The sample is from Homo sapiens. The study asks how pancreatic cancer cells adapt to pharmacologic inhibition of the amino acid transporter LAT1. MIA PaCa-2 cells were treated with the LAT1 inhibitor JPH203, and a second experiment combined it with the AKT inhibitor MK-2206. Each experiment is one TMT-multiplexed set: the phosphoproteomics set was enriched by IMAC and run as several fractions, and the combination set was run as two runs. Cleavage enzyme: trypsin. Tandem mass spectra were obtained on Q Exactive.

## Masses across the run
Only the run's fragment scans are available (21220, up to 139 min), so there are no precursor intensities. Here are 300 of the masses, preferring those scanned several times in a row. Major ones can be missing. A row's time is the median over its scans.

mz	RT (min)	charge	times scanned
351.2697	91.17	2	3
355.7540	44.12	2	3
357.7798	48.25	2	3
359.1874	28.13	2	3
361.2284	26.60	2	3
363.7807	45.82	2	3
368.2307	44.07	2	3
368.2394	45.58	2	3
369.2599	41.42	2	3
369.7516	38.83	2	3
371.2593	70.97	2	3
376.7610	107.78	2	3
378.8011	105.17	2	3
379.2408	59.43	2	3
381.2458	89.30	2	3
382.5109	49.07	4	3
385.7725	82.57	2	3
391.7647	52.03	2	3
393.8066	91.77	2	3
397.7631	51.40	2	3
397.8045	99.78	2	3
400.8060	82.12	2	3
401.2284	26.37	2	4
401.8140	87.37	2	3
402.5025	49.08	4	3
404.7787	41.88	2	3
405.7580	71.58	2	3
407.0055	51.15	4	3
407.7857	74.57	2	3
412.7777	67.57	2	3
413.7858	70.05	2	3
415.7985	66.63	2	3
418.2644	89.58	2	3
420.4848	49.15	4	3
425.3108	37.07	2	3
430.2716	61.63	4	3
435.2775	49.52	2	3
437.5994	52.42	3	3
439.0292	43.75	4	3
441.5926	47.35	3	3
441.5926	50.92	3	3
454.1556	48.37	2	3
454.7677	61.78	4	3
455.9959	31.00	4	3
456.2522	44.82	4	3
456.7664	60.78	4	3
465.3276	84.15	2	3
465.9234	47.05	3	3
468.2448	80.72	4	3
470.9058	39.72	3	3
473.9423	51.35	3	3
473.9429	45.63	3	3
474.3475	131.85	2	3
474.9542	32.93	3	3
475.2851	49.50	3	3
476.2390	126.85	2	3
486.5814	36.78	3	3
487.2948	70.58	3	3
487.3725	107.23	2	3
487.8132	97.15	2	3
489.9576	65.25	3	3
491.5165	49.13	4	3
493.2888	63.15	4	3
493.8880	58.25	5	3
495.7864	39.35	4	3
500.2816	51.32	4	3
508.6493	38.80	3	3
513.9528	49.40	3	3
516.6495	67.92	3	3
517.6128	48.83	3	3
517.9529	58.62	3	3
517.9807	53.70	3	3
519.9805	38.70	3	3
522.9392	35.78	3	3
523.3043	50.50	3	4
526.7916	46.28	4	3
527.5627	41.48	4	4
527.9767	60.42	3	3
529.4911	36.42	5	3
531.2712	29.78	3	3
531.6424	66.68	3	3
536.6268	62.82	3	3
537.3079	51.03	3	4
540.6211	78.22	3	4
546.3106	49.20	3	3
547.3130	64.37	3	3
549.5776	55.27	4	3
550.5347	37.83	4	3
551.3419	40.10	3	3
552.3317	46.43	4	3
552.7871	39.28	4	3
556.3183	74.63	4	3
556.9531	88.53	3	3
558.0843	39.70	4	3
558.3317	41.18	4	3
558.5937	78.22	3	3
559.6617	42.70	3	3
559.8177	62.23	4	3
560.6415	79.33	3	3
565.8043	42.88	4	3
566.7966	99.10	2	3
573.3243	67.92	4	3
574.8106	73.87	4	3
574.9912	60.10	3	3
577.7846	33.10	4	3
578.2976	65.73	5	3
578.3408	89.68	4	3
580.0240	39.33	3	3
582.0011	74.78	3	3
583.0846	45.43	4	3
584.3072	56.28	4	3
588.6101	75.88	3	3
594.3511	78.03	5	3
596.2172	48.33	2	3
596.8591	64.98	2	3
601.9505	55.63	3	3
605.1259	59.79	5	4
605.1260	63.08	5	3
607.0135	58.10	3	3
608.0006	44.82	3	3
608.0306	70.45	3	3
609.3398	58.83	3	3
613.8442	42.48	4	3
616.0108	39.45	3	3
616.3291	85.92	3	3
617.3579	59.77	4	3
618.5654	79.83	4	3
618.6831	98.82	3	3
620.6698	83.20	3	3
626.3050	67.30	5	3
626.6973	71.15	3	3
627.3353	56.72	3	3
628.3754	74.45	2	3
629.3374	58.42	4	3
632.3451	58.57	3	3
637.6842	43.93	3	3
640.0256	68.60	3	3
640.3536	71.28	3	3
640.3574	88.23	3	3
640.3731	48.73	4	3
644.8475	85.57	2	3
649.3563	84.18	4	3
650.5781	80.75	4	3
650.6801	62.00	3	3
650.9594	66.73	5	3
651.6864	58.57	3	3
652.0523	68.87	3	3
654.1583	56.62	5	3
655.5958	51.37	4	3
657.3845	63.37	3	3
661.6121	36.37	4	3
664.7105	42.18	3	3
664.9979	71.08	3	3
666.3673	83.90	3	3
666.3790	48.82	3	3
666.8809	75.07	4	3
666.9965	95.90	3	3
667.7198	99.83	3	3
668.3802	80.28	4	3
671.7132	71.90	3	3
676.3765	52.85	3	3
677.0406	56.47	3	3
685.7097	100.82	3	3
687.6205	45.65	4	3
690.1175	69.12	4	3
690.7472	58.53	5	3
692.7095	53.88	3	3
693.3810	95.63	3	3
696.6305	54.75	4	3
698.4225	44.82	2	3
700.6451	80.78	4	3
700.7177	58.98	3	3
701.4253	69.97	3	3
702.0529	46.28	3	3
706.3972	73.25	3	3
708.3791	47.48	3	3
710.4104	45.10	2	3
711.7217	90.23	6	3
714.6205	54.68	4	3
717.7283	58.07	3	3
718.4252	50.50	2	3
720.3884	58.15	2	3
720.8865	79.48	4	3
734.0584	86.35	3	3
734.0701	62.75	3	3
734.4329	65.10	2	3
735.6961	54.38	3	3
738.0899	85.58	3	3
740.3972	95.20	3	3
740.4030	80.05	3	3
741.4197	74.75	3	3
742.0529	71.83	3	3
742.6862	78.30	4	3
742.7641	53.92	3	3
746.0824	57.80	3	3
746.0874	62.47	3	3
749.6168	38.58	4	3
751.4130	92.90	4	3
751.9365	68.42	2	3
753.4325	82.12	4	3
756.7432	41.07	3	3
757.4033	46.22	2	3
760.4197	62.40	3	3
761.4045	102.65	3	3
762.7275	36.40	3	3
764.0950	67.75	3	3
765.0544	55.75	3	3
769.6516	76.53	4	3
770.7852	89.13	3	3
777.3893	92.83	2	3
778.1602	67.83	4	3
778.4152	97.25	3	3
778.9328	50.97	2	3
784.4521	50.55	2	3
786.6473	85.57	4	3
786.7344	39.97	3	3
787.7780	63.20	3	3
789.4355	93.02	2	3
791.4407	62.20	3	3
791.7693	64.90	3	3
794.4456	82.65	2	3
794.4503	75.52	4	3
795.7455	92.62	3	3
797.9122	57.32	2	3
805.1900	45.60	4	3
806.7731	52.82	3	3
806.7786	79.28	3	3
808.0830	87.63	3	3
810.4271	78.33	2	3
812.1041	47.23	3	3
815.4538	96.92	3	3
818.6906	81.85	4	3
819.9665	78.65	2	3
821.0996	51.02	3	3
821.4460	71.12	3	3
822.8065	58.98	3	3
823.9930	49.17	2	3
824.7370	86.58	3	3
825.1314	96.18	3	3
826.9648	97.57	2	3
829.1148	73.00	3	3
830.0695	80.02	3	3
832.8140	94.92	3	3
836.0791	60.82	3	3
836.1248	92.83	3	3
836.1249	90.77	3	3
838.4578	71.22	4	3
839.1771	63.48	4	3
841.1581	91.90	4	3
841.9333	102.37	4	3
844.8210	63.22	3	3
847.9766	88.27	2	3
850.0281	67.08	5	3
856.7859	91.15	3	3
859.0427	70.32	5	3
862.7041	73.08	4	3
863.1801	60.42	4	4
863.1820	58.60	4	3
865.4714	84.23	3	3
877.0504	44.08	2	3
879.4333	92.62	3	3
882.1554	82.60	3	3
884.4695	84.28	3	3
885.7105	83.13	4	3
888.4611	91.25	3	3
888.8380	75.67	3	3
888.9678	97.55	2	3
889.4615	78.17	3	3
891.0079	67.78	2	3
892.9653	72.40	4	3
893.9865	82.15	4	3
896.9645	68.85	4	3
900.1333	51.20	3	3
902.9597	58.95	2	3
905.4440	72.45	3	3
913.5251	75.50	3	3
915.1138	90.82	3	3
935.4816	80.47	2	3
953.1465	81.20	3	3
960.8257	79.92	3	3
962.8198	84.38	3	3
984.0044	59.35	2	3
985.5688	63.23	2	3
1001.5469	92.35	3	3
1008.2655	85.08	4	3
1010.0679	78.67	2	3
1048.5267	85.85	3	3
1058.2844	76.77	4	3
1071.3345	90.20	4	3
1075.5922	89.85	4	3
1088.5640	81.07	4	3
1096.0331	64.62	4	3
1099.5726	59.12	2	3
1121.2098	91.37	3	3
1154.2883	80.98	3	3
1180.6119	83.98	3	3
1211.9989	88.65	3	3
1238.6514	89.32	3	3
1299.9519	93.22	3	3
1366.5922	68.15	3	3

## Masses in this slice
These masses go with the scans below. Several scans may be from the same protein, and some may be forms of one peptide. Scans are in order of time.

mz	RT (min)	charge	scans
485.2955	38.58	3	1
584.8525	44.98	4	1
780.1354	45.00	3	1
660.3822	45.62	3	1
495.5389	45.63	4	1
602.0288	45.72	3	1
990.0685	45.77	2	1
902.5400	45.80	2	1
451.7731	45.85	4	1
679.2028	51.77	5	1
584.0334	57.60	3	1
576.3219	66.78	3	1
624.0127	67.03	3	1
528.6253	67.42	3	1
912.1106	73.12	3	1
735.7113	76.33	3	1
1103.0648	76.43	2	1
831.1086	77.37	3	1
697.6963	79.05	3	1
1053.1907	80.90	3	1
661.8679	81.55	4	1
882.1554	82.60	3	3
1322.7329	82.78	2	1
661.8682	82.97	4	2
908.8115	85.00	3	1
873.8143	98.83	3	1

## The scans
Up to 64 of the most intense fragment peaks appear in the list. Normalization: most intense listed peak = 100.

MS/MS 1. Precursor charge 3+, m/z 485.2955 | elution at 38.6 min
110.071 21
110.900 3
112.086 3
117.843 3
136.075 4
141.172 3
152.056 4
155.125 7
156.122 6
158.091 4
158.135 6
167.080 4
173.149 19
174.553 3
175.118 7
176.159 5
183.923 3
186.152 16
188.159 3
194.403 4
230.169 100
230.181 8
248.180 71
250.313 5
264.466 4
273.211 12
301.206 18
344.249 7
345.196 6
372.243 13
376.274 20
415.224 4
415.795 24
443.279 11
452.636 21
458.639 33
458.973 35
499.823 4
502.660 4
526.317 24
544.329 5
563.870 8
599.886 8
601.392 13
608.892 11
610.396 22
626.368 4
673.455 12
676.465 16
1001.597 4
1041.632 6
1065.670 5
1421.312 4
Annotation: 376.274: y1, 415.795: y3++, 301.206: b1, 372.243: b2, 443.279: b3, 526.317: b4-H3PO4, 273.211: a1, 344.249: a2, 452.636: precursor-H3PO4+++, 230.169: tag ion
Assignment: (tmt)-AAAT(ph)PK(tmt)K(tmt), 95%

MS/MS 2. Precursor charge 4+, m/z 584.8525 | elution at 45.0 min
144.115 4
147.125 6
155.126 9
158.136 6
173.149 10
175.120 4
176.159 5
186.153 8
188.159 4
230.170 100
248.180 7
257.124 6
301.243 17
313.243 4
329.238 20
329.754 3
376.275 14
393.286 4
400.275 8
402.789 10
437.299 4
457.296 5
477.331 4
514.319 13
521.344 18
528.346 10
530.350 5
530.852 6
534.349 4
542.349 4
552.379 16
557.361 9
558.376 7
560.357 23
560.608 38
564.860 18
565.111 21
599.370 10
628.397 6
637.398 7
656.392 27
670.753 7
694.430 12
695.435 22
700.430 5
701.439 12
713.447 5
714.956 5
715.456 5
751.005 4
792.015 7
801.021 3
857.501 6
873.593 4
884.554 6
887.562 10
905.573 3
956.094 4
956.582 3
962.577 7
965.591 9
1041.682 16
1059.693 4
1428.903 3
Annotation: 376.275: y1, 402.789: y3++, 329.238: b1, 400.275: b2, 457.296: b3, 514.319: b4, 656.392: b6, 599.370: b9++, 873.593: y4-H3PO4, 437.299: y4-H3PO4++, 1041.682: y6-H3PO4, 521.344: y6-H3PO4++, 792.015: y9-H3PO4++, 301.243: a1, 628.397: a6, 560.357: precursor-H3PO4++++, 257.124: int. AGGA, 542.349: int. PSK(tmt), 230.170: tag ion, 560.608: precursor-H3PO4++++ iso1
Assignment: (tmt)-VAGGAAPSK(tmt)PAS(ph)AK(tmt)K(tmt), 98%

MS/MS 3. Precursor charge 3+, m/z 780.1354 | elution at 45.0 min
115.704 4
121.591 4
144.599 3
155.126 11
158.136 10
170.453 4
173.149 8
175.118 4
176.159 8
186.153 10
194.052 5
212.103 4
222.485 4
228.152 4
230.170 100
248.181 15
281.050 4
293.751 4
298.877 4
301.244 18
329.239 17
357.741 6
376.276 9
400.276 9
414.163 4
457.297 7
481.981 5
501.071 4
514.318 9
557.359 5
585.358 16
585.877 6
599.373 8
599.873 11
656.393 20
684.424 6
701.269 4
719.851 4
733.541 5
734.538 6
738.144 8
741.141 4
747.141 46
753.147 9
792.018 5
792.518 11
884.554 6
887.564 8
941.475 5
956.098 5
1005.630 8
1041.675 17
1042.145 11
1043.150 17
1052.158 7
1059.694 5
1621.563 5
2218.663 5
Annotation: 376.276: y1, 733.541: y2, 329.239: b1, 400.276: b2, 457.297: b3, 514.318: b4, 585.358: b5, 656.393: b6, 599.373: b9++, 1041.675: y6-H3PO4, 792.018: y9-H3PO4++, 301.244: a1, 557.359: a5, 230.170: tag ion, 599.873: b9++ iso1, 734.538: y2 iso1, 792.518: y9-H3PO4++ iso1
Assignment: (tmt)-VAGGAAPSK(tmt)PAS(ph)AK(tmt)K(tmt) selected as M+2, 80%; (tmt)-VAGGAAPS(ph)K(tmt)PASAK(tmt)K(tmt) selected as M+2, 20%
These differ only in where the modification sits.

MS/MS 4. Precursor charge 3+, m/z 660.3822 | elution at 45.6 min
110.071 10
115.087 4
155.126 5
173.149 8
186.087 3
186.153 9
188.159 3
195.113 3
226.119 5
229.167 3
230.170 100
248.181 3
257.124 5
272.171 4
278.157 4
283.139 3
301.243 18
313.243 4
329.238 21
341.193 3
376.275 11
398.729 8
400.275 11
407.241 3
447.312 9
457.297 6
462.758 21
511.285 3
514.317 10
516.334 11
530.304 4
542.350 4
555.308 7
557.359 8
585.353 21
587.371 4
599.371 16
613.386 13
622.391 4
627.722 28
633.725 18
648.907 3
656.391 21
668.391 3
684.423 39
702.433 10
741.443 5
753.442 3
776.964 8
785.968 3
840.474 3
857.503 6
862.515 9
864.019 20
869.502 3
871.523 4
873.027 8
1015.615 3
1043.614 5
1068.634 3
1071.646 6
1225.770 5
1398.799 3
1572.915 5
Against scan 2, the neutral mass is about 357.26 Da lighter. Recurring here: that scan's b1, b2, b3, b4, b6, b9++ and y1.
Annotation: 376.275: y1, 447.312: y2, 329.238: b1, 400.275: b2, 457.297: b3, 514.317: b4, 585.353: b5, 656.391: b6, 753.442: b7, 840.474: b8, 599.371: b9++, 516.334: y3-H3PO4, 587.371: y4-H3PO4, 684.423: y5-H3PO4, 1225.770: y8-H3PO4, 613.386: y8-H3PO4++, 648.907: y9-H3PO4++, 741.443: y12-H3PO4++, 776.964: y13-H3PO4++, 301.243: a1, 557.359: a5, 627.722: precursor-H3PO4+++, 186.087: int. AGG, 257.124: int. AGGA, 542.350: int. PSK(tmt), 230.170: tag ion
Assignment: (tmt)-VAGGAAPSK(tmt)PAS(ph)AK(tmt), 99%

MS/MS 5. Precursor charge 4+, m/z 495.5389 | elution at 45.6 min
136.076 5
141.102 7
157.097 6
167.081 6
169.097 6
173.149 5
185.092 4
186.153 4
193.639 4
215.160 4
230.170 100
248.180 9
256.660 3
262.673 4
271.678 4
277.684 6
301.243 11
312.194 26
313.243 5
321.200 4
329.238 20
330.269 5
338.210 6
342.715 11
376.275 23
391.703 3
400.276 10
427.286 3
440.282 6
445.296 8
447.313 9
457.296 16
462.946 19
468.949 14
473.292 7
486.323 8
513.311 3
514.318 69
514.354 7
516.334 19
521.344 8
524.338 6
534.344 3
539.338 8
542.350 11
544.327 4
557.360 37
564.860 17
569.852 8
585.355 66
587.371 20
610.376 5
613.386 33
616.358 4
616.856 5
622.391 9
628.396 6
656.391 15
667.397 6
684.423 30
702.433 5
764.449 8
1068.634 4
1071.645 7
The same neutral mass as scan 4, in a different charge state and at about the same time. Recurring here: that scan's b1, b2, b3, b4, b5, b6, y1 and y2.
Annotation: 376.275: y1, 447.313: y2, 391.703: y5++, 329.238: b1, 400.276: b2, 457.296: b3, 514.318: b4, 585.355: b5, 656.391: b6, 516.334: y3-H3PO4, 587.371: y4-H3PO4, 684.423: y5-H3PO4, 342.715: y5-H3PO4++, 521.344: y6-H3PO4++, 564.860: y7-H3PO4++, 613.386: y8-H3PO4++, 301.243: a1, 486.323: a4, 557.360: a5, 628.396: a6, 141.102: int. AP-CO, 157.097: int. PS-CO, 167.081: int. PS-H2O, 169.097: int. AP, 185.092: int. PS, 427.286: int. SK(tmt)-H2O, 445.296: int. SK(tmt), 524.338: int. PSK(tmt)-H2O, 542.350: int. PSK(tmt), 230.170: tag ion
Assignment: (tmt)-VAGGAAPSK(tmt)PAS(ph)AK(tmt), 99%

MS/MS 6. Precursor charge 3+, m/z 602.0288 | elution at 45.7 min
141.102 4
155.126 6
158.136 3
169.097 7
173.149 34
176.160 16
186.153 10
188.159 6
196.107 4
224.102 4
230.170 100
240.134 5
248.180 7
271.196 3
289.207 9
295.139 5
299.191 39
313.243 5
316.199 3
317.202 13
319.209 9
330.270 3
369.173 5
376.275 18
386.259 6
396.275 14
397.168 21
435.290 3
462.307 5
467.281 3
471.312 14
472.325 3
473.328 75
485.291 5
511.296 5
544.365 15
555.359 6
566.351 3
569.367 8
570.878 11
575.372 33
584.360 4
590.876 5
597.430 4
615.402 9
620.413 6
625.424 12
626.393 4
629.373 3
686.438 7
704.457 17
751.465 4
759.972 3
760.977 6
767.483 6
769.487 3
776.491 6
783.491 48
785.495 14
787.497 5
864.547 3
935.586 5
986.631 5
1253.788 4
Annotation: 376.275: y1, 473.328: y2, 544.365: y3, 615.402: y4, 686.438: y5, 783.491: y6, 570.878: y7++, 620.413: y8++, 704.457: y10++, 397.168: b1, 511.296: b5++, 467.281: b3-H3PO4, 566.351: b4-H3PO4, 462.307: b5-H3PO4++, 369.173: a1, 569.367: precursor-H3PO4+++, 240.134: int. PAA, 625.424: int. PAVK(tmt), 230.170: tag ion
Assignment: (tmt)-S(ph)PAVK(tmt)PAAAPK(tmt), 99%

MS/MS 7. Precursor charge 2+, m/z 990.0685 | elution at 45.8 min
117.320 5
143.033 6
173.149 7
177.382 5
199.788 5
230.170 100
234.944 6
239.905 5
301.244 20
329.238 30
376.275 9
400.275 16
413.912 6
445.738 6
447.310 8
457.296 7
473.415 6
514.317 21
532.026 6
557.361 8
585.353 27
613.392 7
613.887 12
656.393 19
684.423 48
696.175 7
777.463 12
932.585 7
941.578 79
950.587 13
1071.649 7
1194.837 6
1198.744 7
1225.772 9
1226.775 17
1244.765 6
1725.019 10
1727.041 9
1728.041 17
Same neutral mass as scan 4, in a different charge state and at about the same time. Shared peaks include that scan's b1, b2, b3, b4, b5, b6, y1 and y2.
Annotation: 376.275: y1, 447.310: y2, 329.238: b1, 400.275: b2, 457.296: b3, 514.317: b4, 585.353: b5, 656.393: b6, 684.423: y5-H3PO4, 1225.772: y8-H3PO4, 613.392: y8-H3PO4++, 301.244: a1, 557.361: a5, 230.170: tag ion
Assignment: (tmt)-VAGGAAPSK(tmt)PAS(ph)AK(tmt), 90%; (tmt)-VAGGAAPS(ph)K(tmt)PASAK(tmt), 10%
These differ only in where the modification sits.

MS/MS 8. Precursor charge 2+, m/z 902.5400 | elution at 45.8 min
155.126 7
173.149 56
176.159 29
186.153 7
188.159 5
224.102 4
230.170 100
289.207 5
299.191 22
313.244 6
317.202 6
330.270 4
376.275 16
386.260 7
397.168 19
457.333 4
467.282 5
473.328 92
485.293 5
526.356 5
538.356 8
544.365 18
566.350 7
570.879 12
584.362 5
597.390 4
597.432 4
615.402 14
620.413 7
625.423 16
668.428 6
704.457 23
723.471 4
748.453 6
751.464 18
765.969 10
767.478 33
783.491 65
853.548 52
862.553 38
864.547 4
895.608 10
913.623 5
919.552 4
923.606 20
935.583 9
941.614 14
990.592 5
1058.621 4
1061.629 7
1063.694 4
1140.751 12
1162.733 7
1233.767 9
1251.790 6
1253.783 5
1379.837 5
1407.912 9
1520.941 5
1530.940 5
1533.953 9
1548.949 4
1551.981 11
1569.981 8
Same neutral mass as scan 6, at another charge and at about the same time. The peaks in common include that scan's y1, y2, y3, y4, y6, y7++, y8++ and y10++.
Annotation: 376.275: y1, 473.328: y2, 544.365: y3, 615.402: y4, 783.491: y6, 1140.751: y7, 570.879: y7++, 620.413: y8++, 1407.912: y10, 704.457: y10++, 397.168: b1, 526.356: y3-H2O, 597.390: y4-H2O, 467.282: b3-H3PO4, 566.350: b4-H3PO4, 923.606: b5-H3PO4, 1162.733: b8-H3PO4, 1233.767: b9-H3PO4, 853.548: precursor-H3PO4++, 457.333: int. VK(tmt), 625.423: int. PAVK(tmt), 230.170: tag ion
Assignment: (tmt)-S(ph)PAVK(tmt)PAAAPK(tmt), 99%

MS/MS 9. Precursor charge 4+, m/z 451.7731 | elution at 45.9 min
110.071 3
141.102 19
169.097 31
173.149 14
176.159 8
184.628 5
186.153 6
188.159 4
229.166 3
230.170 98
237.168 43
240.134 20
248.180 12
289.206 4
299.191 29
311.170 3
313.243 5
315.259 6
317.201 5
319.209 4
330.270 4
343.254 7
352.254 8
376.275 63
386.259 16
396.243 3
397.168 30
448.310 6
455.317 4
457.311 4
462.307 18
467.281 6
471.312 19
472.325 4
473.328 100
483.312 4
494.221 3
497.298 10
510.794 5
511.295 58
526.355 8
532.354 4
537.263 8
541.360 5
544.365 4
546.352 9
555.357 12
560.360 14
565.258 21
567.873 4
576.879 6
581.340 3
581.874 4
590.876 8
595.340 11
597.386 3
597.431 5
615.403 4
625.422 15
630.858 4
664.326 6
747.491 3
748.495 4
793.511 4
Same neutral mass as scan 6, in a different charge state and at about the same time. Shared peaks include that scan's b1, b5++, y1, y2, y3 and y4.
Annotation: 376.275: y1, 473.328: y2, 237.168: y2++, 544.365: y3, 615.403: y4, 397.168: b1, 494.221: b2, 565.258: b3, 664.326: b4, 511.295: b5++, 595.340: b7++, 630.858: b8++, 455.317: y2-H2O, 526.355: y3-H2O, 396.243: b2-H3PO4, 467.281: b3-H3PO4, 462.307: b5-H3PO4++, 546.352: b7-H3PO4++, 581.874: b8-H3PO4++, 537.263: a3, 141.102: int. PA-CO, 169.097: int. PA, 240.134: int. PAA, 311.170: int. PAAA, 625.422: int. PAVK(tmt), 793.511: int. PAVK(tmt)PA, 230.170: tag ion
Assignment: (tmt)-S(ph)PAVK(tmt)PAAAPK(tmt), 99%

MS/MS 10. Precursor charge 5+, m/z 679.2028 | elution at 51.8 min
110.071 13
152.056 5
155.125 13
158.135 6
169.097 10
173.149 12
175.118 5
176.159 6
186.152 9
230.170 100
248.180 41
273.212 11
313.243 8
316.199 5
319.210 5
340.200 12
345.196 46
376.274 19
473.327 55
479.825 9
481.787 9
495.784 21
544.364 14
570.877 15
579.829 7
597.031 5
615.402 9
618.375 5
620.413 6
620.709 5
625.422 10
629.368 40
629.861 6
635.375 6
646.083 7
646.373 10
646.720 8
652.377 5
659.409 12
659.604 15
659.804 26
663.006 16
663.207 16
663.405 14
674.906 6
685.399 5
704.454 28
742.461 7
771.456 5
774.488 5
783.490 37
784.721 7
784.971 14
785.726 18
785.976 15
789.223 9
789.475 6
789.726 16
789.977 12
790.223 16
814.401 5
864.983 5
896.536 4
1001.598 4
Annotation: 376.274: y1, 473.327: y2, 544.364: y3, 615.402: y4, 783.490: y6, 570.877: y7++, 620.413: y8++, 704.454: y10++, 345.196: b1, 495.784: b5++, 579.829: b7++, 629.368: b8++, 659.409: precursor-H3PO4^5, 625.422: int. K(tmt)PAV, 646.373: int. SSNK(tmt), 230.170: tag ion
Assignment: (tmt)-N(deam)SSNK(tmt)PAVT(ph)TK(tmt)SPAVK(tmt)PAAAPK(tmt) selected as M+1, 90%

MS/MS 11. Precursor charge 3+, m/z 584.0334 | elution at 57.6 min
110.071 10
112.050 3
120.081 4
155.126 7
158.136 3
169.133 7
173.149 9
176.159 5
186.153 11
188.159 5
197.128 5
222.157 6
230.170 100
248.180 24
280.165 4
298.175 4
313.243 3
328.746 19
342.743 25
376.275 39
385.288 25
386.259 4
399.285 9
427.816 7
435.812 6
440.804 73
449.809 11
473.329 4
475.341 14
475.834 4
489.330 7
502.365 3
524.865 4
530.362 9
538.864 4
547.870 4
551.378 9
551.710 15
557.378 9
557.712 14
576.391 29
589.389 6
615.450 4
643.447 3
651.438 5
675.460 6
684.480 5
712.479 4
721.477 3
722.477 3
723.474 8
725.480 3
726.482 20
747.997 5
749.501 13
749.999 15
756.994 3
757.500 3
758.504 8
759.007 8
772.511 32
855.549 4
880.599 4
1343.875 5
Annotation: 376.275: y1, 475.341: y2, 576.391: y3, 675.460: y4, 772.511: y5, 684.480: b2, 342.743: b2++, 399.285: b3++, 855.549: y6-H3PO4, 880.599: b4-H3PO4, 440.804: b4-H3PO4++, 489.330: b5-H3PO4++, 538.864: b6-H3PO4++, 589.389: b7-H3PO4++, 551.378: precursor-H3PO4+++, 280.165: int. PVT-H2O, 298.175: int. PVT, 230.170: tag ion, 551.710: precursor-H3PO4+++ iso1
Assignment: (tmt)-PK(tmt)IT(ph)PVTVK(tmt), 99%

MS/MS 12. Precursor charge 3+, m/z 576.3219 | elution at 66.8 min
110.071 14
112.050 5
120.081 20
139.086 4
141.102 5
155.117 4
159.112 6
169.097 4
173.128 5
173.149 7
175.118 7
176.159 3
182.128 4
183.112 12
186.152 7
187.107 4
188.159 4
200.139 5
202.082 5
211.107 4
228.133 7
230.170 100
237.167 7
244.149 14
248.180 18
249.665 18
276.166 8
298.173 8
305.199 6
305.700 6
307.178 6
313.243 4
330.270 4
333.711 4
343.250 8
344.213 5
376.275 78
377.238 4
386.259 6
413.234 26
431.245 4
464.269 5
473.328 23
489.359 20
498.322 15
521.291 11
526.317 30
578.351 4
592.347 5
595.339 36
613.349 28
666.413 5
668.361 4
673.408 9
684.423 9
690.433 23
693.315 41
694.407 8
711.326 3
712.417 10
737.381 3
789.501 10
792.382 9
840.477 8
Annotation: 376.275: y1, 489.359: y2, 690.433: y4, 789.501: y5, 344.213: b2, 711.326: b5, 673.408: y4-NH3, 413.234: b3-H3PO4, 526.317: b4-H3PO4, 613.349: b5-H3PO4, 693.315: b5-H2O, 712.417: b6-H3PO4, 792.382: b6-H2O, 840.477: b7-H3PO4, 230.170: tag ion
Assignment: (tmt)-GGS(ph)ISVQVNSIK(tmt), 98%

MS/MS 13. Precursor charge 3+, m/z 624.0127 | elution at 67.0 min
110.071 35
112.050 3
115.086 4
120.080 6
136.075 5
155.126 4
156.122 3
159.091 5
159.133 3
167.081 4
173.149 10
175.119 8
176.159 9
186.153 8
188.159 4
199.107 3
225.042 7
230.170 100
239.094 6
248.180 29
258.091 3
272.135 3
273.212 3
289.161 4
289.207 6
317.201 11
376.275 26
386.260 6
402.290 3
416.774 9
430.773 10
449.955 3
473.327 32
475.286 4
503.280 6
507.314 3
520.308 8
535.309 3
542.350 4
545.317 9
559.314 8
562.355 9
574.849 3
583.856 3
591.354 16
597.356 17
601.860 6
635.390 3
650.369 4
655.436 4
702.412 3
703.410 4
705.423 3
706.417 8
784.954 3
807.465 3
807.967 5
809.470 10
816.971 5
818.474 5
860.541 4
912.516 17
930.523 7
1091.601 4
Annotation: 376.275: y1, 473.327: y2, 317.201: b1, 503.280: b2, 860.541: b3, 430.773: b3++, 559.314: b5++, 542.350: y3-H3PO4, 655.436: y4-H3PO4, 912.516: y6-H3PO4, 635.390: y7-H3PO4++, 650.369: b7-H3PO4++, 289.207: a1, 475.286: a2, 591.354: precursor-H3PO4+++, 159.091: immonium W, 230.170: tag ion
Assignment: (tmt)-SWK(tmt)PC(cam)LS(ph)PK(tmt), 99%

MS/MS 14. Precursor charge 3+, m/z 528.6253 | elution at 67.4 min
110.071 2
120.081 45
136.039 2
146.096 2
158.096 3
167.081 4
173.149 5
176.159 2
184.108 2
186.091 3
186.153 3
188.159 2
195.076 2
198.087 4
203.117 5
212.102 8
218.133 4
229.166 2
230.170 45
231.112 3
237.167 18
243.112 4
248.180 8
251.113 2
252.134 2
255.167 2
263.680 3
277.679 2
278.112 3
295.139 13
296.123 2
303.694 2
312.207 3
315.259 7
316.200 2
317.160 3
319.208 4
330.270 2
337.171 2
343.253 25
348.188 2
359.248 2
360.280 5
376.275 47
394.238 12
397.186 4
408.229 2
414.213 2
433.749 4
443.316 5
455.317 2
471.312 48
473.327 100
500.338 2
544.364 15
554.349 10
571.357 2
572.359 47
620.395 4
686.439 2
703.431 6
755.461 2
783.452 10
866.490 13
Annotation: 376.275: y1, 473.327: y2, 237.167: y2++, 620.395: y3, 343.253: b1, 471.312: b2, 572.359: b3, 783.452: b5, 359.248: y1-NH3, 455.317: y2-H2O, 703.431: y4-H3PO4, 554.349: b3-H2O, 866.490: b6-H3PO4, 315.259: a1, 443.316: a2, 544.364: a3, 755.461: a5, 184.108: int. PN-CO, 212.102: int. PN, 120.081: immonium F, 230.170: tag ion
Assignment: (tmt)-LQTPNT(ph)FPK(tmt), 99%

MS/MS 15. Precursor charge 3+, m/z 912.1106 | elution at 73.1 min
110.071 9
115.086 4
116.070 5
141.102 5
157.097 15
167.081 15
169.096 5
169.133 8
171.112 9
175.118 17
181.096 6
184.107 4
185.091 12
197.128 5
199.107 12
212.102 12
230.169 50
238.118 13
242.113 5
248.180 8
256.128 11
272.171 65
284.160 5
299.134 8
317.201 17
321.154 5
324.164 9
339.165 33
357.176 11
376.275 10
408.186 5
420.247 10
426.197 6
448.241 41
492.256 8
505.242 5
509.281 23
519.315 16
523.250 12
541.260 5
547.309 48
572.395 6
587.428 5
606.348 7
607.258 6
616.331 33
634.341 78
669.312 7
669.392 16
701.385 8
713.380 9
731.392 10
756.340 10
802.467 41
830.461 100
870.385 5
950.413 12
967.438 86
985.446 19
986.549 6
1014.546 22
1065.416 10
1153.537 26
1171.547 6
Annotation: 175.118: y1, 272.171: y2, 607.258: y5, 1065.416: y9, 317.201: b1, 448.241: b2, 547.309: b3, 634.341: b4, 731.392: b5, 830.461: b6, 1014.546: b8, 509.281: y5-H3PO4, 669.312: y6-H3PO4, 756.340: y7-H3PO4, 870.385: y8-H3PO4, 967.438: y9-H3PO4, 1153.537: y11-H3PO4, 616.331: b4-H2O, 713.380: b5-H2O, 420.247: a2, 519.315: a3, 606.348: a4, 802.467: a6, 986.549: a8, 141.102: int. PA-CO, 157.097: int. SP-CO, 167.081: int. SP-H2O, 169.096: int. PA, 169.133: int. PV-CO, 171.112: int. PT-CO, 181.096: int. PT-H2O, 184.107: int. PN-CO, 185.091: int. SP, 197.128: int. PV, 199.107: int. PT, 212.102: int. PN, 238.118: int. PTG-H2O, 256.128: int. PTG, 284.160: int. VSP, 299.134: int. PNS, 357.176: int. PTGT, 541.260: int. PSPTGT, 230.169: tag ion
Assignment: (tmt)-SMVSPVPSPTGTISVPNSC(cam)PAS(ph)PR, 99%

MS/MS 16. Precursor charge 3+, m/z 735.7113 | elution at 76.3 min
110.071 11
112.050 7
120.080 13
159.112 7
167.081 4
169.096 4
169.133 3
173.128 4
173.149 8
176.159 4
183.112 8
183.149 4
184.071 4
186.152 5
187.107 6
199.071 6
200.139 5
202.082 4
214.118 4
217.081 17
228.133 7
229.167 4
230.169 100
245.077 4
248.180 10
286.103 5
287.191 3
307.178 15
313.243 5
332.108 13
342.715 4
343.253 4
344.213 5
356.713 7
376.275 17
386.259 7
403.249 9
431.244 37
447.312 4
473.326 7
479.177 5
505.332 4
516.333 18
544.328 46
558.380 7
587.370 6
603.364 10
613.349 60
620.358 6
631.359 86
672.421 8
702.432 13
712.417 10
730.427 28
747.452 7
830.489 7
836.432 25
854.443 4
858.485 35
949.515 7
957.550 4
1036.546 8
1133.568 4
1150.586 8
Annotation: 287.191: b1, 344.213: b2, 431.244: b3, 544.328: b4, 631.359: b5, 730.427: b6, 858.485: b7, 957.550: b8, 217.081: y2-H3PO4, 332.108: y3-H3PO4, 479.177: y4-H3PO4, 836.432: y5-H3PO4, 949.515: y6-H3PO4, 1036.546: y7-H3PO4, 1150.586: y8-H3PO4, 613.349: b5-H2O, 712.417: b6-H2O, 403.249: a3, 516.333: a4, 603.364: a5, 702.432: a6, 830.489: a7, 159.112: int. SV-CO, 169.096: int. SV-H2O, 184.071: int. NS-H2O, 187.107: int. SV, 200.139: int. VQ-CO, 202.082: int. NS, 214.118: int. VN, 228.133: int. VQ, 505.332: int. K(tmt)F, 558.380: int. SIK(tmt), 620.358: int. K(tmt)FD, 672.421: int. NSIK(tmt), 120.080: immonium F, 230.169: tag ion
Assignment: (tmt)-GGSISVQVNSIK(tmt)FDS(ph)E, 99%

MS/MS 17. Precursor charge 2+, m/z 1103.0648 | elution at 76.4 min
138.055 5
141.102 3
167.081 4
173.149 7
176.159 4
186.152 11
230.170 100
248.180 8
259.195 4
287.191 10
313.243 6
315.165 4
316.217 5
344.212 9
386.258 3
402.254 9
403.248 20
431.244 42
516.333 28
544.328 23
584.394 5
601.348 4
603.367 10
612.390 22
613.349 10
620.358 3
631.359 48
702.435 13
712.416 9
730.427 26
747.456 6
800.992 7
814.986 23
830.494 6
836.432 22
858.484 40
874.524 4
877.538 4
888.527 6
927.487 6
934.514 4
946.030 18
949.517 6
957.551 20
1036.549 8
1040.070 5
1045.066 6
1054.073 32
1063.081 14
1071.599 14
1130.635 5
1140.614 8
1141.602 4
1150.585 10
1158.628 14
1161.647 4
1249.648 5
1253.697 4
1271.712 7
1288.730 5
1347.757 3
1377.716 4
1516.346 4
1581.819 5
Same neutral mass as scan 16, at another charge and at about the same time. Recurring here: that scan's b1, b2, b3, b4, b5, b6, b7 and b8.
Annotation: 287.191: b1, 344.212: b2, 431.244: b3, 544.328: b4, 631.359: b5, 730.427: b6, 858.484: b7, 957.551: b8, 1071.599: b9, 1158.628: b10, 1271.712: b11, 814.986: b12++, 888.527: b13++, 946.030: b14++, 836.432: y5-H3PO4, 949.517: y6-H3PO4, 1036.549: y7-H3PO4, 1150.585: y8-H3PO4, 1249.648: y9-H3PO4, 1377.716: y10-H3PO4, 613.349: b5-H2O, 712.416: b6-H2O, 1140.614: b10-H2O, 1141.602: b10-NH3, 1253.697: b11-H2O, 259.195: a1, 316.217: a2, 403.248: a3, 516.333: a4, 603.367: a5, 702.435: a6, 830.494: a7, 1130.635: a10, 1054.073: precursor-H3PO4++, 315.165: int. SVQ, 620.358: int. K(tmt)FD, 230.170: tag ion
Assignment: (tmt)-GGSISVQVNSIK(tmt)FDS(ph)E, 99%

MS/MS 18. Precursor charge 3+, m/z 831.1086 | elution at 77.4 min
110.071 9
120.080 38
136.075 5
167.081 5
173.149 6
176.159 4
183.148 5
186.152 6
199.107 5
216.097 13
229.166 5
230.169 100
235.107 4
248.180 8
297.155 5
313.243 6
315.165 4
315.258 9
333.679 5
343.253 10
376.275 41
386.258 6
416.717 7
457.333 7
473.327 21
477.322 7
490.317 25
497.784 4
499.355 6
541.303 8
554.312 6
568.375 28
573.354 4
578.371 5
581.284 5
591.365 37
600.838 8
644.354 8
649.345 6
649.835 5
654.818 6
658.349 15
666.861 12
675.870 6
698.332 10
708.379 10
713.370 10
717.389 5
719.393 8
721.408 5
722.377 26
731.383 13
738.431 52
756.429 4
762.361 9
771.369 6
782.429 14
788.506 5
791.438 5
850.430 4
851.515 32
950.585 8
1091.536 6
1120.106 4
Annotation: 376.275: y1, 490.317: y2, 591.365: y3, 738.431: y4, 851.515: y5, 950.585: y6, 343.253: b1, 499.355: b2, 333.679: b3++, 850.430: b5, 771.369: b12++, 573.354: y3-H2O, 721.408: y4-NH3, 568.375: b3-H3PO4, 416.717: b5-H2O++, 497.784: b8-H3PO4++, 541.303: b9-H3PO4++, 581.284: b9-H2O++, 654.818: b10-H2O++, 658.349: b11-H3PO4++, 698.332: b11-H2O++, 722.377: b12-H3PO4++, 762.361: b12-H2O++, 315.258: a1, 216.097: int. SQ, 235.107: int. SF, 297.155: int. SQV-H2O, 315.165: int. SQV, 120.080: immonium F, 230.169: tag ion
Assignment: (tmt)-LRS(ph)PSQGGSFSQVIFTNK(tmt), 95%

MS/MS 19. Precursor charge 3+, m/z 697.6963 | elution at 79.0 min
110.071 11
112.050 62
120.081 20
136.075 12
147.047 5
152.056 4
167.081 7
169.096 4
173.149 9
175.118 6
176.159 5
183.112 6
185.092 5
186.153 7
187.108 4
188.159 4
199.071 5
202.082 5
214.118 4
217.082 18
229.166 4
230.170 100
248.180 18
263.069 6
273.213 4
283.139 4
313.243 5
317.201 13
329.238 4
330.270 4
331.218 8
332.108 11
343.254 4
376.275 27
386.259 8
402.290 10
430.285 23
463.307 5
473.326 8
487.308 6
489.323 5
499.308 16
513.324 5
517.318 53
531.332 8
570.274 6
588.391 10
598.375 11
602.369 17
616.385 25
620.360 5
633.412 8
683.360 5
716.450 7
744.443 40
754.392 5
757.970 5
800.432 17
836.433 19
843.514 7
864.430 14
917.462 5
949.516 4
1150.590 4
Compared with scan 16, this peptide measures about 114.05 Da lighter. Shifted by that mass: that scan's b3 to 317.201 (b1 here), b4 to 430.285 (b2 here), b5 to 517.318 (b3 here), b6 to 616.385 (b4 here), b7 to 744.443 (b5 here).
Annotation: 317.201: b1, 430.285: b2, 517.318: b3, 616.385: b4, 744.443: b5, 843.514: b6, 757.970: b10++, 217.082: y2-H3PO4, 332.108: y3-H3PO4, 836.433: y5-H3PO4, 949.516: y6-H3PO4, 1150.590: y8-H3PO4, 499.308: b3-H2O, 598.375: b4-H2O, 402.290: a2, 489.323: a3, 588.391: a4, 716.450: a5, 620.360: int. K(tmt)FD, 120.081: immonium F, 230.170: tag ion
Assignment: (tmt)-SISVQVNSIK(tmt)FDS(ph)E, 99%

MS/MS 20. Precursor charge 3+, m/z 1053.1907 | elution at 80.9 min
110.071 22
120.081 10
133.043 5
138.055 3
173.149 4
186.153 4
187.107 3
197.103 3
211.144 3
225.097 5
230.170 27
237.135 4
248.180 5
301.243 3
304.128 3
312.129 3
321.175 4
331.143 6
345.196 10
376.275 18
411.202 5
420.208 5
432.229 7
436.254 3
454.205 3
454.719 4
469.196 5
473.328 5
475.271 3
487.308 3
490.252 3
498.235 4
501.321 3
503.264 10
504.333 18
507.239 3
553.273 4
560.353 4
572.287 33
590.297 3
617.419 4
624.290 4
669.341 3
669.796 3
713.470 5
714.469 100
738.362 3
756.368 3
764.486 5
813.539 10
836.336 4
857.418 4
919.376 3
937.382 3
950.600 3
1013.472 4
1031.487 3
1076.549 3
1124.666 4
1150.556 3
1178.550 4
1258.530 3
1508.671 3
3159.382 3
Annotation: 376.275: y1, 504.333: y2, 617.419: y3, 714.469: y4, 813.539: y5, 950.600: y6, 1124.666: y8, 345.196: b1, 432.229: b2, 503.264: b3, 487.308: y2-NH3, 572.287: b4-H3PO4, 669.341: b5-H3PO4, 756.368: b6-H3PO4, 836.336: b6-H2O, 857.418: b7-H3PO4, 937.382: b7-H2O, 1031.487: b9-H3PO4, 1178.550: b10-H3PO4, 1258.530: b10-H2O, 1508.671: b13-H3PO4, 475.271: a3, 187.107: int. VS, 197.103: int. SH-CO, 211.144: int. PI, 225.097: int. SH, 237.135: int. HV, 312.129: int. SSH, 331.143: int. C(cam)LG, 110.071: immonium H, 120.081: immonium F, 133.043: immonium C(cam), 230.170: tag ion
Assignment: (tmt)-DSAS(ph)PSTSSFC(cam)LGVSVAASSHVPIQK(tmt), 65%; (tmt)-DSASPS(ph)TSSFC(cam)LGVSVAASSHVPIQK(tmt), 30%
These differ only in where the modification sits.

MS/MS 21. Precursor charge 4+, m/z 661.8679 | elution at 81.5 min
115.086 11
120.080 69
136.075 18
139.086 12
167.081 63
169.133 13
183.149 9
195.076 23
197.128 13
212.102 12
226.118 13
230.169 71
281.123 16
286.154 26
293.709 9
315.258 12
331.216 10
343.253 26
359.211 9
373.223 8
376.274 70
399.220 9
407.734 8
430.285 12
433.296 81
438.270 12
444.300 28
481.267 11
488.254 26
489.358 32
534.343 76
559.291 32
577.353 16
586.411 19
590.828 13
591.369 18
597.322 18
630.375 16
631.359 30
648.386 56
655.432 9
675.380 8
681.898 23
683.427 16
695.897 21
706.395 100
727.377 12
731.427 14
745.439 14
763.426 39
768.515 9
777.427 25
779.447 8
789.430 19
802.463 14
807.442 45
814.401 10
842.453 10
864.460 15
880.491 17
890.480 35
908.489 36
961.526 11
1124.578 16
Annotation: 376.274: y1, 489.358: y2, 586.411: y3, 293.709: y3++, 359.211: b1, 488.254: b2, 559.291: b3, 727.377: b5, 590.828: b9++, 695.897: b11++, 777.427: b12++, 655.432: y4-H3PO4, 768.515: y5-H3PO4, 675.380: y9-H2O++, 331.216: a1, 136.075: immonium Y, 230.169: tag ion
Assignment: (tmt)-EEAPASPLRPLYPQIS(ph)PLK(tmt), 98%

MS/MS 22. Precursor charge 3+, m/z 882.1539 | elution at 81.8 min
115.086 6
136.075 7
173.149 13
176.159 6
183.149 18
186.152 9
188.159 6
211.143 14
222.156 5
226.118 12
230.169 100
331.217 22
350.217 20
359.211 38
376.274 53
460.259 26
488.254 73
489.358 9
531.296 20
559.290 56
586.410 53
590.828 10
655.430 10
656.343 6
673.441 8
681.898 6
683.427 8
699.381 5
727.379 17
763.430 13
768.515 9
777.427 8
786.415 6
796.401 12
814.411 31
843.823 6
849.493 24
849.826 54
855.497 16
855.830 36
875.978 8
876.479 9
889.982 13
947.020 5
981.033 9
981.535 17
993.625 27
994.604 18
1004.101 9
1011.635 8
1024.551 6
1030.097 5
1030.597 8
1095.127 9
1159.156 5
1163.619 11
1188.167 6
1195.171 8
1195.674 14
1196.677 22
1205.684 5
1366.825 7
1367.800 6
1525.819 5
Same neutral mass as scan 21, at another charge and at about the same time. Recurring here: that scan's b2, b3, b5, b9++, b12++, y1, y2 and y3.
Annotation: 376.274: y1, 489.358: y2, 586.410: y3, 359.211: b1, 488.254: b2, 559.290: b3, 656.343: b4, 727.379: b5, 814.411: b6, 1024.551: b8, 590.828: b9++, 777.427: b12++, 889.982: b14++, 655.430: y4-H3PO4, 768.515: y5-H3PO4, 993.625: y7-H3PO4, 1366.825: y10-H3PO4, 796.401: b6-H2O, 1163.619: b9-NH3, 981.033: b16-H3PO4++, 331.217: a1, 460.259: a2, 531.296: a3, 699.381: a5, 786.415: a6, 849.493: precursor-H3PO4+++, 876.479: precursor-NH3+++, 183.149: int. PL-CO, 211.143: int. PL, 226.118: int. PQ, 136.075: immonium Y, 230.169: tag ion, 849.826: precursor-H3PO4+++ iso1, 981.535: b16-H3PO4++ iso1
Assignment: (tmt)-EEAPASPLRPLYPQIS(ph)PLK(tmt), 99%

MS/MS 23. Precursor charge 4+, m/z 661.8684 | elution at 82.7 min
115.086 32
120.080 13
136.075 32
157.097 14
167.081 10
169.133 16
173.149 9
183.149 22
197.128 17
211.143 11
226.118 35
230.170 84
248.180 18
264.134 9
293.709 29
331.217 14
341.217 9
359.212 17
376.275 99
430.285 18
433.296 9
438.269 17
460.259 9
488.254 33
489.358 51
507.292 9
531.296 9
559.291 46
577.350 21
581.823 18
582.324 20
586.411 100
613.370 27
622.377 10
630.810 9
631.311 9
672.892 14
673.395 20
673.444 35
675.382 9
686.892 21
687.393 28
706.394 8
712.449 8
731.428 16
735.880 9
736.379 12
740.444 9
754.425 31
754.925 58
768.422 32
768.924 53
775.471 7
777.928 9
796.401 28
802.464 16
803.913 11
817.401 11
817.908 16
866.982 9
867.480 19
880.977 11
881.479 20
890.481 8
Same precursor as scan 21. A modification may sit on another residue here, which would move the fragments between the two sites. Recurring here: that scan's b1, b2, b3, y1, y2, y3 and y3++.
Annotation: 376.275: y1, 489.358: y2, 586.411: y3, 293.709: y3++, 673.444: y4, 359.212: b1, 488.254: b2, 559.291: b3, 630.810: b9++, 735.880: b11++, 796.401: b6-H3PO4, 581.823: b9-H3PO4++, 686.892: b11-H3PO4++, 768.422: b12-H3PO4++, 880.977: b14-H3PO4++, 331.217: a1, 460.259: a2, 531.296: a3, 183.149: int. PL-CO, 211.143: int. PL, 226.118: int. PQ, 740.444: int. PLRPLY, 136.075: immonium Y, 230.170: tag ion, 582.324: b9-H3PO4++ iso1, 631.311: b9++ iso1, 687.393: b11-H3PO4++ iso1, 736.379: b11++ iso1, 768.924: b12-H3PO4++ iso1, 881.479: b14-H3PO4++ iso1
Assignment: (tmt)-EEAPAS(ph)PLRPLYPQISPLK(tmt), 99%

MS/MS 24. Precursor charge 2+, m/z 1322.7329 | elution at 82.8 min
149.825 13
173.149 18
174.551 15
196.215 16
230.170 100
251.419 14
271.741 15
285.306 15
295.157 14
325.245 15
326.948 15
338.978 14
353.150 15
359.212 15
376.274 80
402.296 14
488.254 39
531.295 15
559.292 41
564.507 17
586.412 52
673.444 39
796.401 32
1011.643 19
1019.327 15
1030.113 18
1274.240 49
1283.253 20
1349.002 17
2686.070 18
Same neutral mass as scan 23, in a different charge state and at about the same time. Shared peaks include that scan's b1, b2, b3, y1, y3 and y4.
Annotation: 376.274: y1, 586.412: y3, 673.444: y4, 1011.643: y7, 359.212: b1, 488.254: b2, 559.292: b3, 1030.113: y17-H3PO4++, 796.401: b6-H3PO4, 531.295: a3, 230.170: tag ion
Assignment: (tmt)-EEAPAS(ph)PLRPLYPQISPLK(tmt), 85%

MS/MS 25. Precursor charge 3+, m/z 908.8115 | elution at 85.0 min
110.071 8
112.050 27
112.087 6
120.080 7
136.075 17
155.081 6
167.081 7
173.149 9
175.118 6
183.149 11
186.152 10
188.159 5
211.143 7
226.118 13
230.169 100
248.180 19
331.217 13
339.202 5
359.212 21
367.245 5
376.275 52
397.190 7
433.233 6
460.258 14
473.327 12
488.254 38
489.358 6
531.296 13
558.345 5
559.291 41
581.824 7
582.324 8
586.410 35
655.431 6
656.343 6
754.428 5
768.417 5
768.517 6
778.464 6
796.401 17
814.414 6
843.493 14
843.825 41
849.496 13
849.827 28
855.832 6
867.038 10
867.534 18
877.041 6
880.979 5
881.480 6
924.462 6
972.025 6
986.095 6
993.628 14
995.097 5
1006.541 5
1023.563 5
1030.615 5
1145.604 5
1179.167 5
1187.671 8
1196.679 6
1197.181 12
Compared with scan 24, this peptide measures about 79.96 Da heavier. The peaks in common include scan 24's b1, b2, b3, y1 and y3.
Annotation: 376.275: y1, 489.358: y2, 586.410: y3, 359.212: b1, 488.254: b2, 559.291: b3, 656.343: b4, 655.431: y4-H3PO4, 768.517: y5-H3PO4, 993.628: y7-H3PO4, 867.038: y13-H3PO4++, 796.401: b6-H3PO4, 1006.541: b8-H3PO4, 581.824: b9-H3PO4++, 768.417: b12-H3PO4++, 880.979: b14-H3PO4++, 331.217: a1, 460.258: a2, 531.296: a3, 339.202: int. PQI, 367.245: int. PLR, 112.087: immonium R-NH3, 136.075: immonium Y, 230.169: tag ion, 582.324: b9-H3PO4++ iso1, 867.534: y13-H3PO4++ iso1, 881.480: b14-H3PO4++ iso1
Assignment: (tmt)-EEAPAS(ph)PLRPLYPQIS(ph)PLK(tmt), 99%

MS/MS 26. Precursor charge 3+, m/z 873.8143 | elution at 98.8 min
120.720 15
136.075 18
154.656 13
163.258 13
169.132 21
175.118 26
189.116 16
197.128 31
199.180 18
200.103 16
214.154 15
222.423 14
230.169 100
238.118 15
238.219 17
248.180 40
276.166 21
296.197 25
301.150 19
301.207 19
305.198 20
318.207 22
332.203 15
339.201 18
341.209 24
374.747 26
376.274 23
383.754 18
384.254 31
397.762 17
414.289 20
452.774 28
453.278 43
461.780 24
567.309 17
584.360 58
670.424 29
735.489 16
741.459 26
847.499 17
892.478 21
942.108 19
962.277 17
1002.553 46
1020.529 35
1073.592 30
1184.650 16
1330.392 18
Annotation: 175.118: y1, 276.166: y2, 670.424: y6, 741.459: y7, 1002.553: y10, 1073.592: y11, 301.207: b1, 414.289: b2, 892.478: b6, 1020.529: b7, 584.360: b4-H3PO4, 296.197: int. PVV, 301.150: int. ATQ, 339.201: int. PLQ, 230.169: tag ion
Assignment: (tmt)-ALTS(ph)PLQLLATQASSSAPVVVTR, 80%; (tmt)-ALT(ph)SPLQLLATQASSSAPVVVTR, 20%
These differ only in where the modification sits.

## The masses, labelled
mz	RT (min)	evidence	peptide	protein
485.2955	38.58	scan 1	(tmt)-AAAT(ph)PK(tmt)K(tmt)	NOLC1
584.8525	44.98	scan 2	(tmt)-VAGGAAPSK(tmt)PAS(ph)AK(tmt)K(tmt)	NOLC1
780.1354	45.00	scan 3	(tmt)-VAGGAAPSK(tmt)PAS(ph)AK(tmt)K(tmt) selected as M+2 (site uncertain)	NOLC1
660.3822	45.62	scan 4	(tmt)-VAGGAAPSK(tmt)PAS(ph)AK(tmt)	NOLC1
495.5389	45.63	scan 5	(tmt)-VAGGAAPSK(tmt)PAS(ph)AK(tmt)	NOLC1
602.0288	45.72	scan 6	(tmt)-S(ph)PAVK(tmt)PAAAPK(tmt)	NOLC1
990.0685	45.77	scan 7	(tmt)-VAGGAAPSK(tmt)PAS(ph)AK(tmt) (site uncertain)	NOLC1
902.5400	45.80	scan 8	(tmt)-S(ph)PAVK(tmt)PAAAPK(tmt)	NOLC1
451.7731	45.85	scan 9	(tmt)-S(ph)PAVK(tmt)PAAAPK(tmt)	NOLC1
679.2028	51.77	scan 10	(tmt)-N(deam)SSNK(tmt)PAVT(ph)TK(tmt)SPAVK(tmt)PAAAPK(tmt) selected as M+1	NOLC1
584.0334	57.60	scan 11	(tmt)-PK(tmt)IT(ph)PVTVK(tmt)	NOLC1
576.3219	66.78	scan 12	(tmt)-GGS(ph)ISVQVNSIK(tmt)	NOLC1
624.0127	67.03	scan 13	(tmt)-SWK(tmt)PC(cam)LS(ph)PK(tmt)	ZNF397
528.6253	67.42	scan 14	(tmt)-LQTPNT(ph)FPK(tmt)	NOLC1
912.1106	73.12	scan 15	(tmt)-SMVSPVPSPTGTISVPNSC(cam)PAS(ph)PR	FOXK1
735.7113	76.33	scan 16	(tmt)-GGSISVQVNSIK(tmt)FDS(ph)E	NOLC1
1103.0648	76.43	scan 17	(tmt)-GGSISVQVNSIK(tmt)FDS(ph)E	NOLC1
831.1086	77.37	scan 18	(tmt)-LRS(ph)PSQGGSFSQVIFTNK(tmt)	ZNF397
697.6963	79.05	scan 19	(tmt)-SISVQVNSIK(tmt)FDS(ph)E	NOLC1
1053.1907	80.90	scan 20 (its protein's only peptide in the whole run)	(tmt)-DSAS(ph)PSTSSFC(cam)LGVSVAASSHVPIQK(tmt) (site uncertain)	CUL4B (rests on one peptide)
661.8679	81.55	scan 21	(tmt)-EEAPASPLRPLYPQIS(ph)PLK(tmt)	FOXK1
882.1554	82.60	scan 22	(tmt)-EEAPASPLRPLYPQIS(ph)PLK(tmt)	FOXK1
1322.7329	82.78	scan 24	(tmt)-EEAPAS(ph)PLRPLYPQISPLK(tmt)	FOXK1
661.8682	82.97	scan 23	(tmt)-EEAPAS(ph)PLRPLYPQISPLK(tmt)	FOXK1
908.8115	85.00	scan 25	(tmt)-EEAPAS(ph)PLRPLYPQIS(ph)PLK(tmt)	FOXK1
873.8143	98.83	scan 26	(tmt)-ALTS(ph)PLQLLATQASSSAPVVVTR (site uncertain)	FOXK1

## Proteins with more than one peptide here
- Scans 1, 2, 3, 4, 5, 6, 7, 8, 9, 10, 11, 12, 14, 16, 17 and 19: 10 peptides of Nucleolar and coiled-body phosphoprotein 1 (NOLC1, Q14978). These scans cover residues 185-193, 235-241, 386-407, 497-511, 605-613 and 684-699 of its 699 residues.
- Scans 13 and 18: 2 peptides of Zinc finger protein 397 (ZNF397, Q8NF99). These scans cover residues 176-184 and 234-251 of its 534 residues.
- Scans 15, 21, 22, 23, 24, 25 and 26: 3 peptides of Forkhead box protein K1 (FOXK1, P85037). These scans cover residues 208-226, 236-259 and 641-663 of its 733 residues.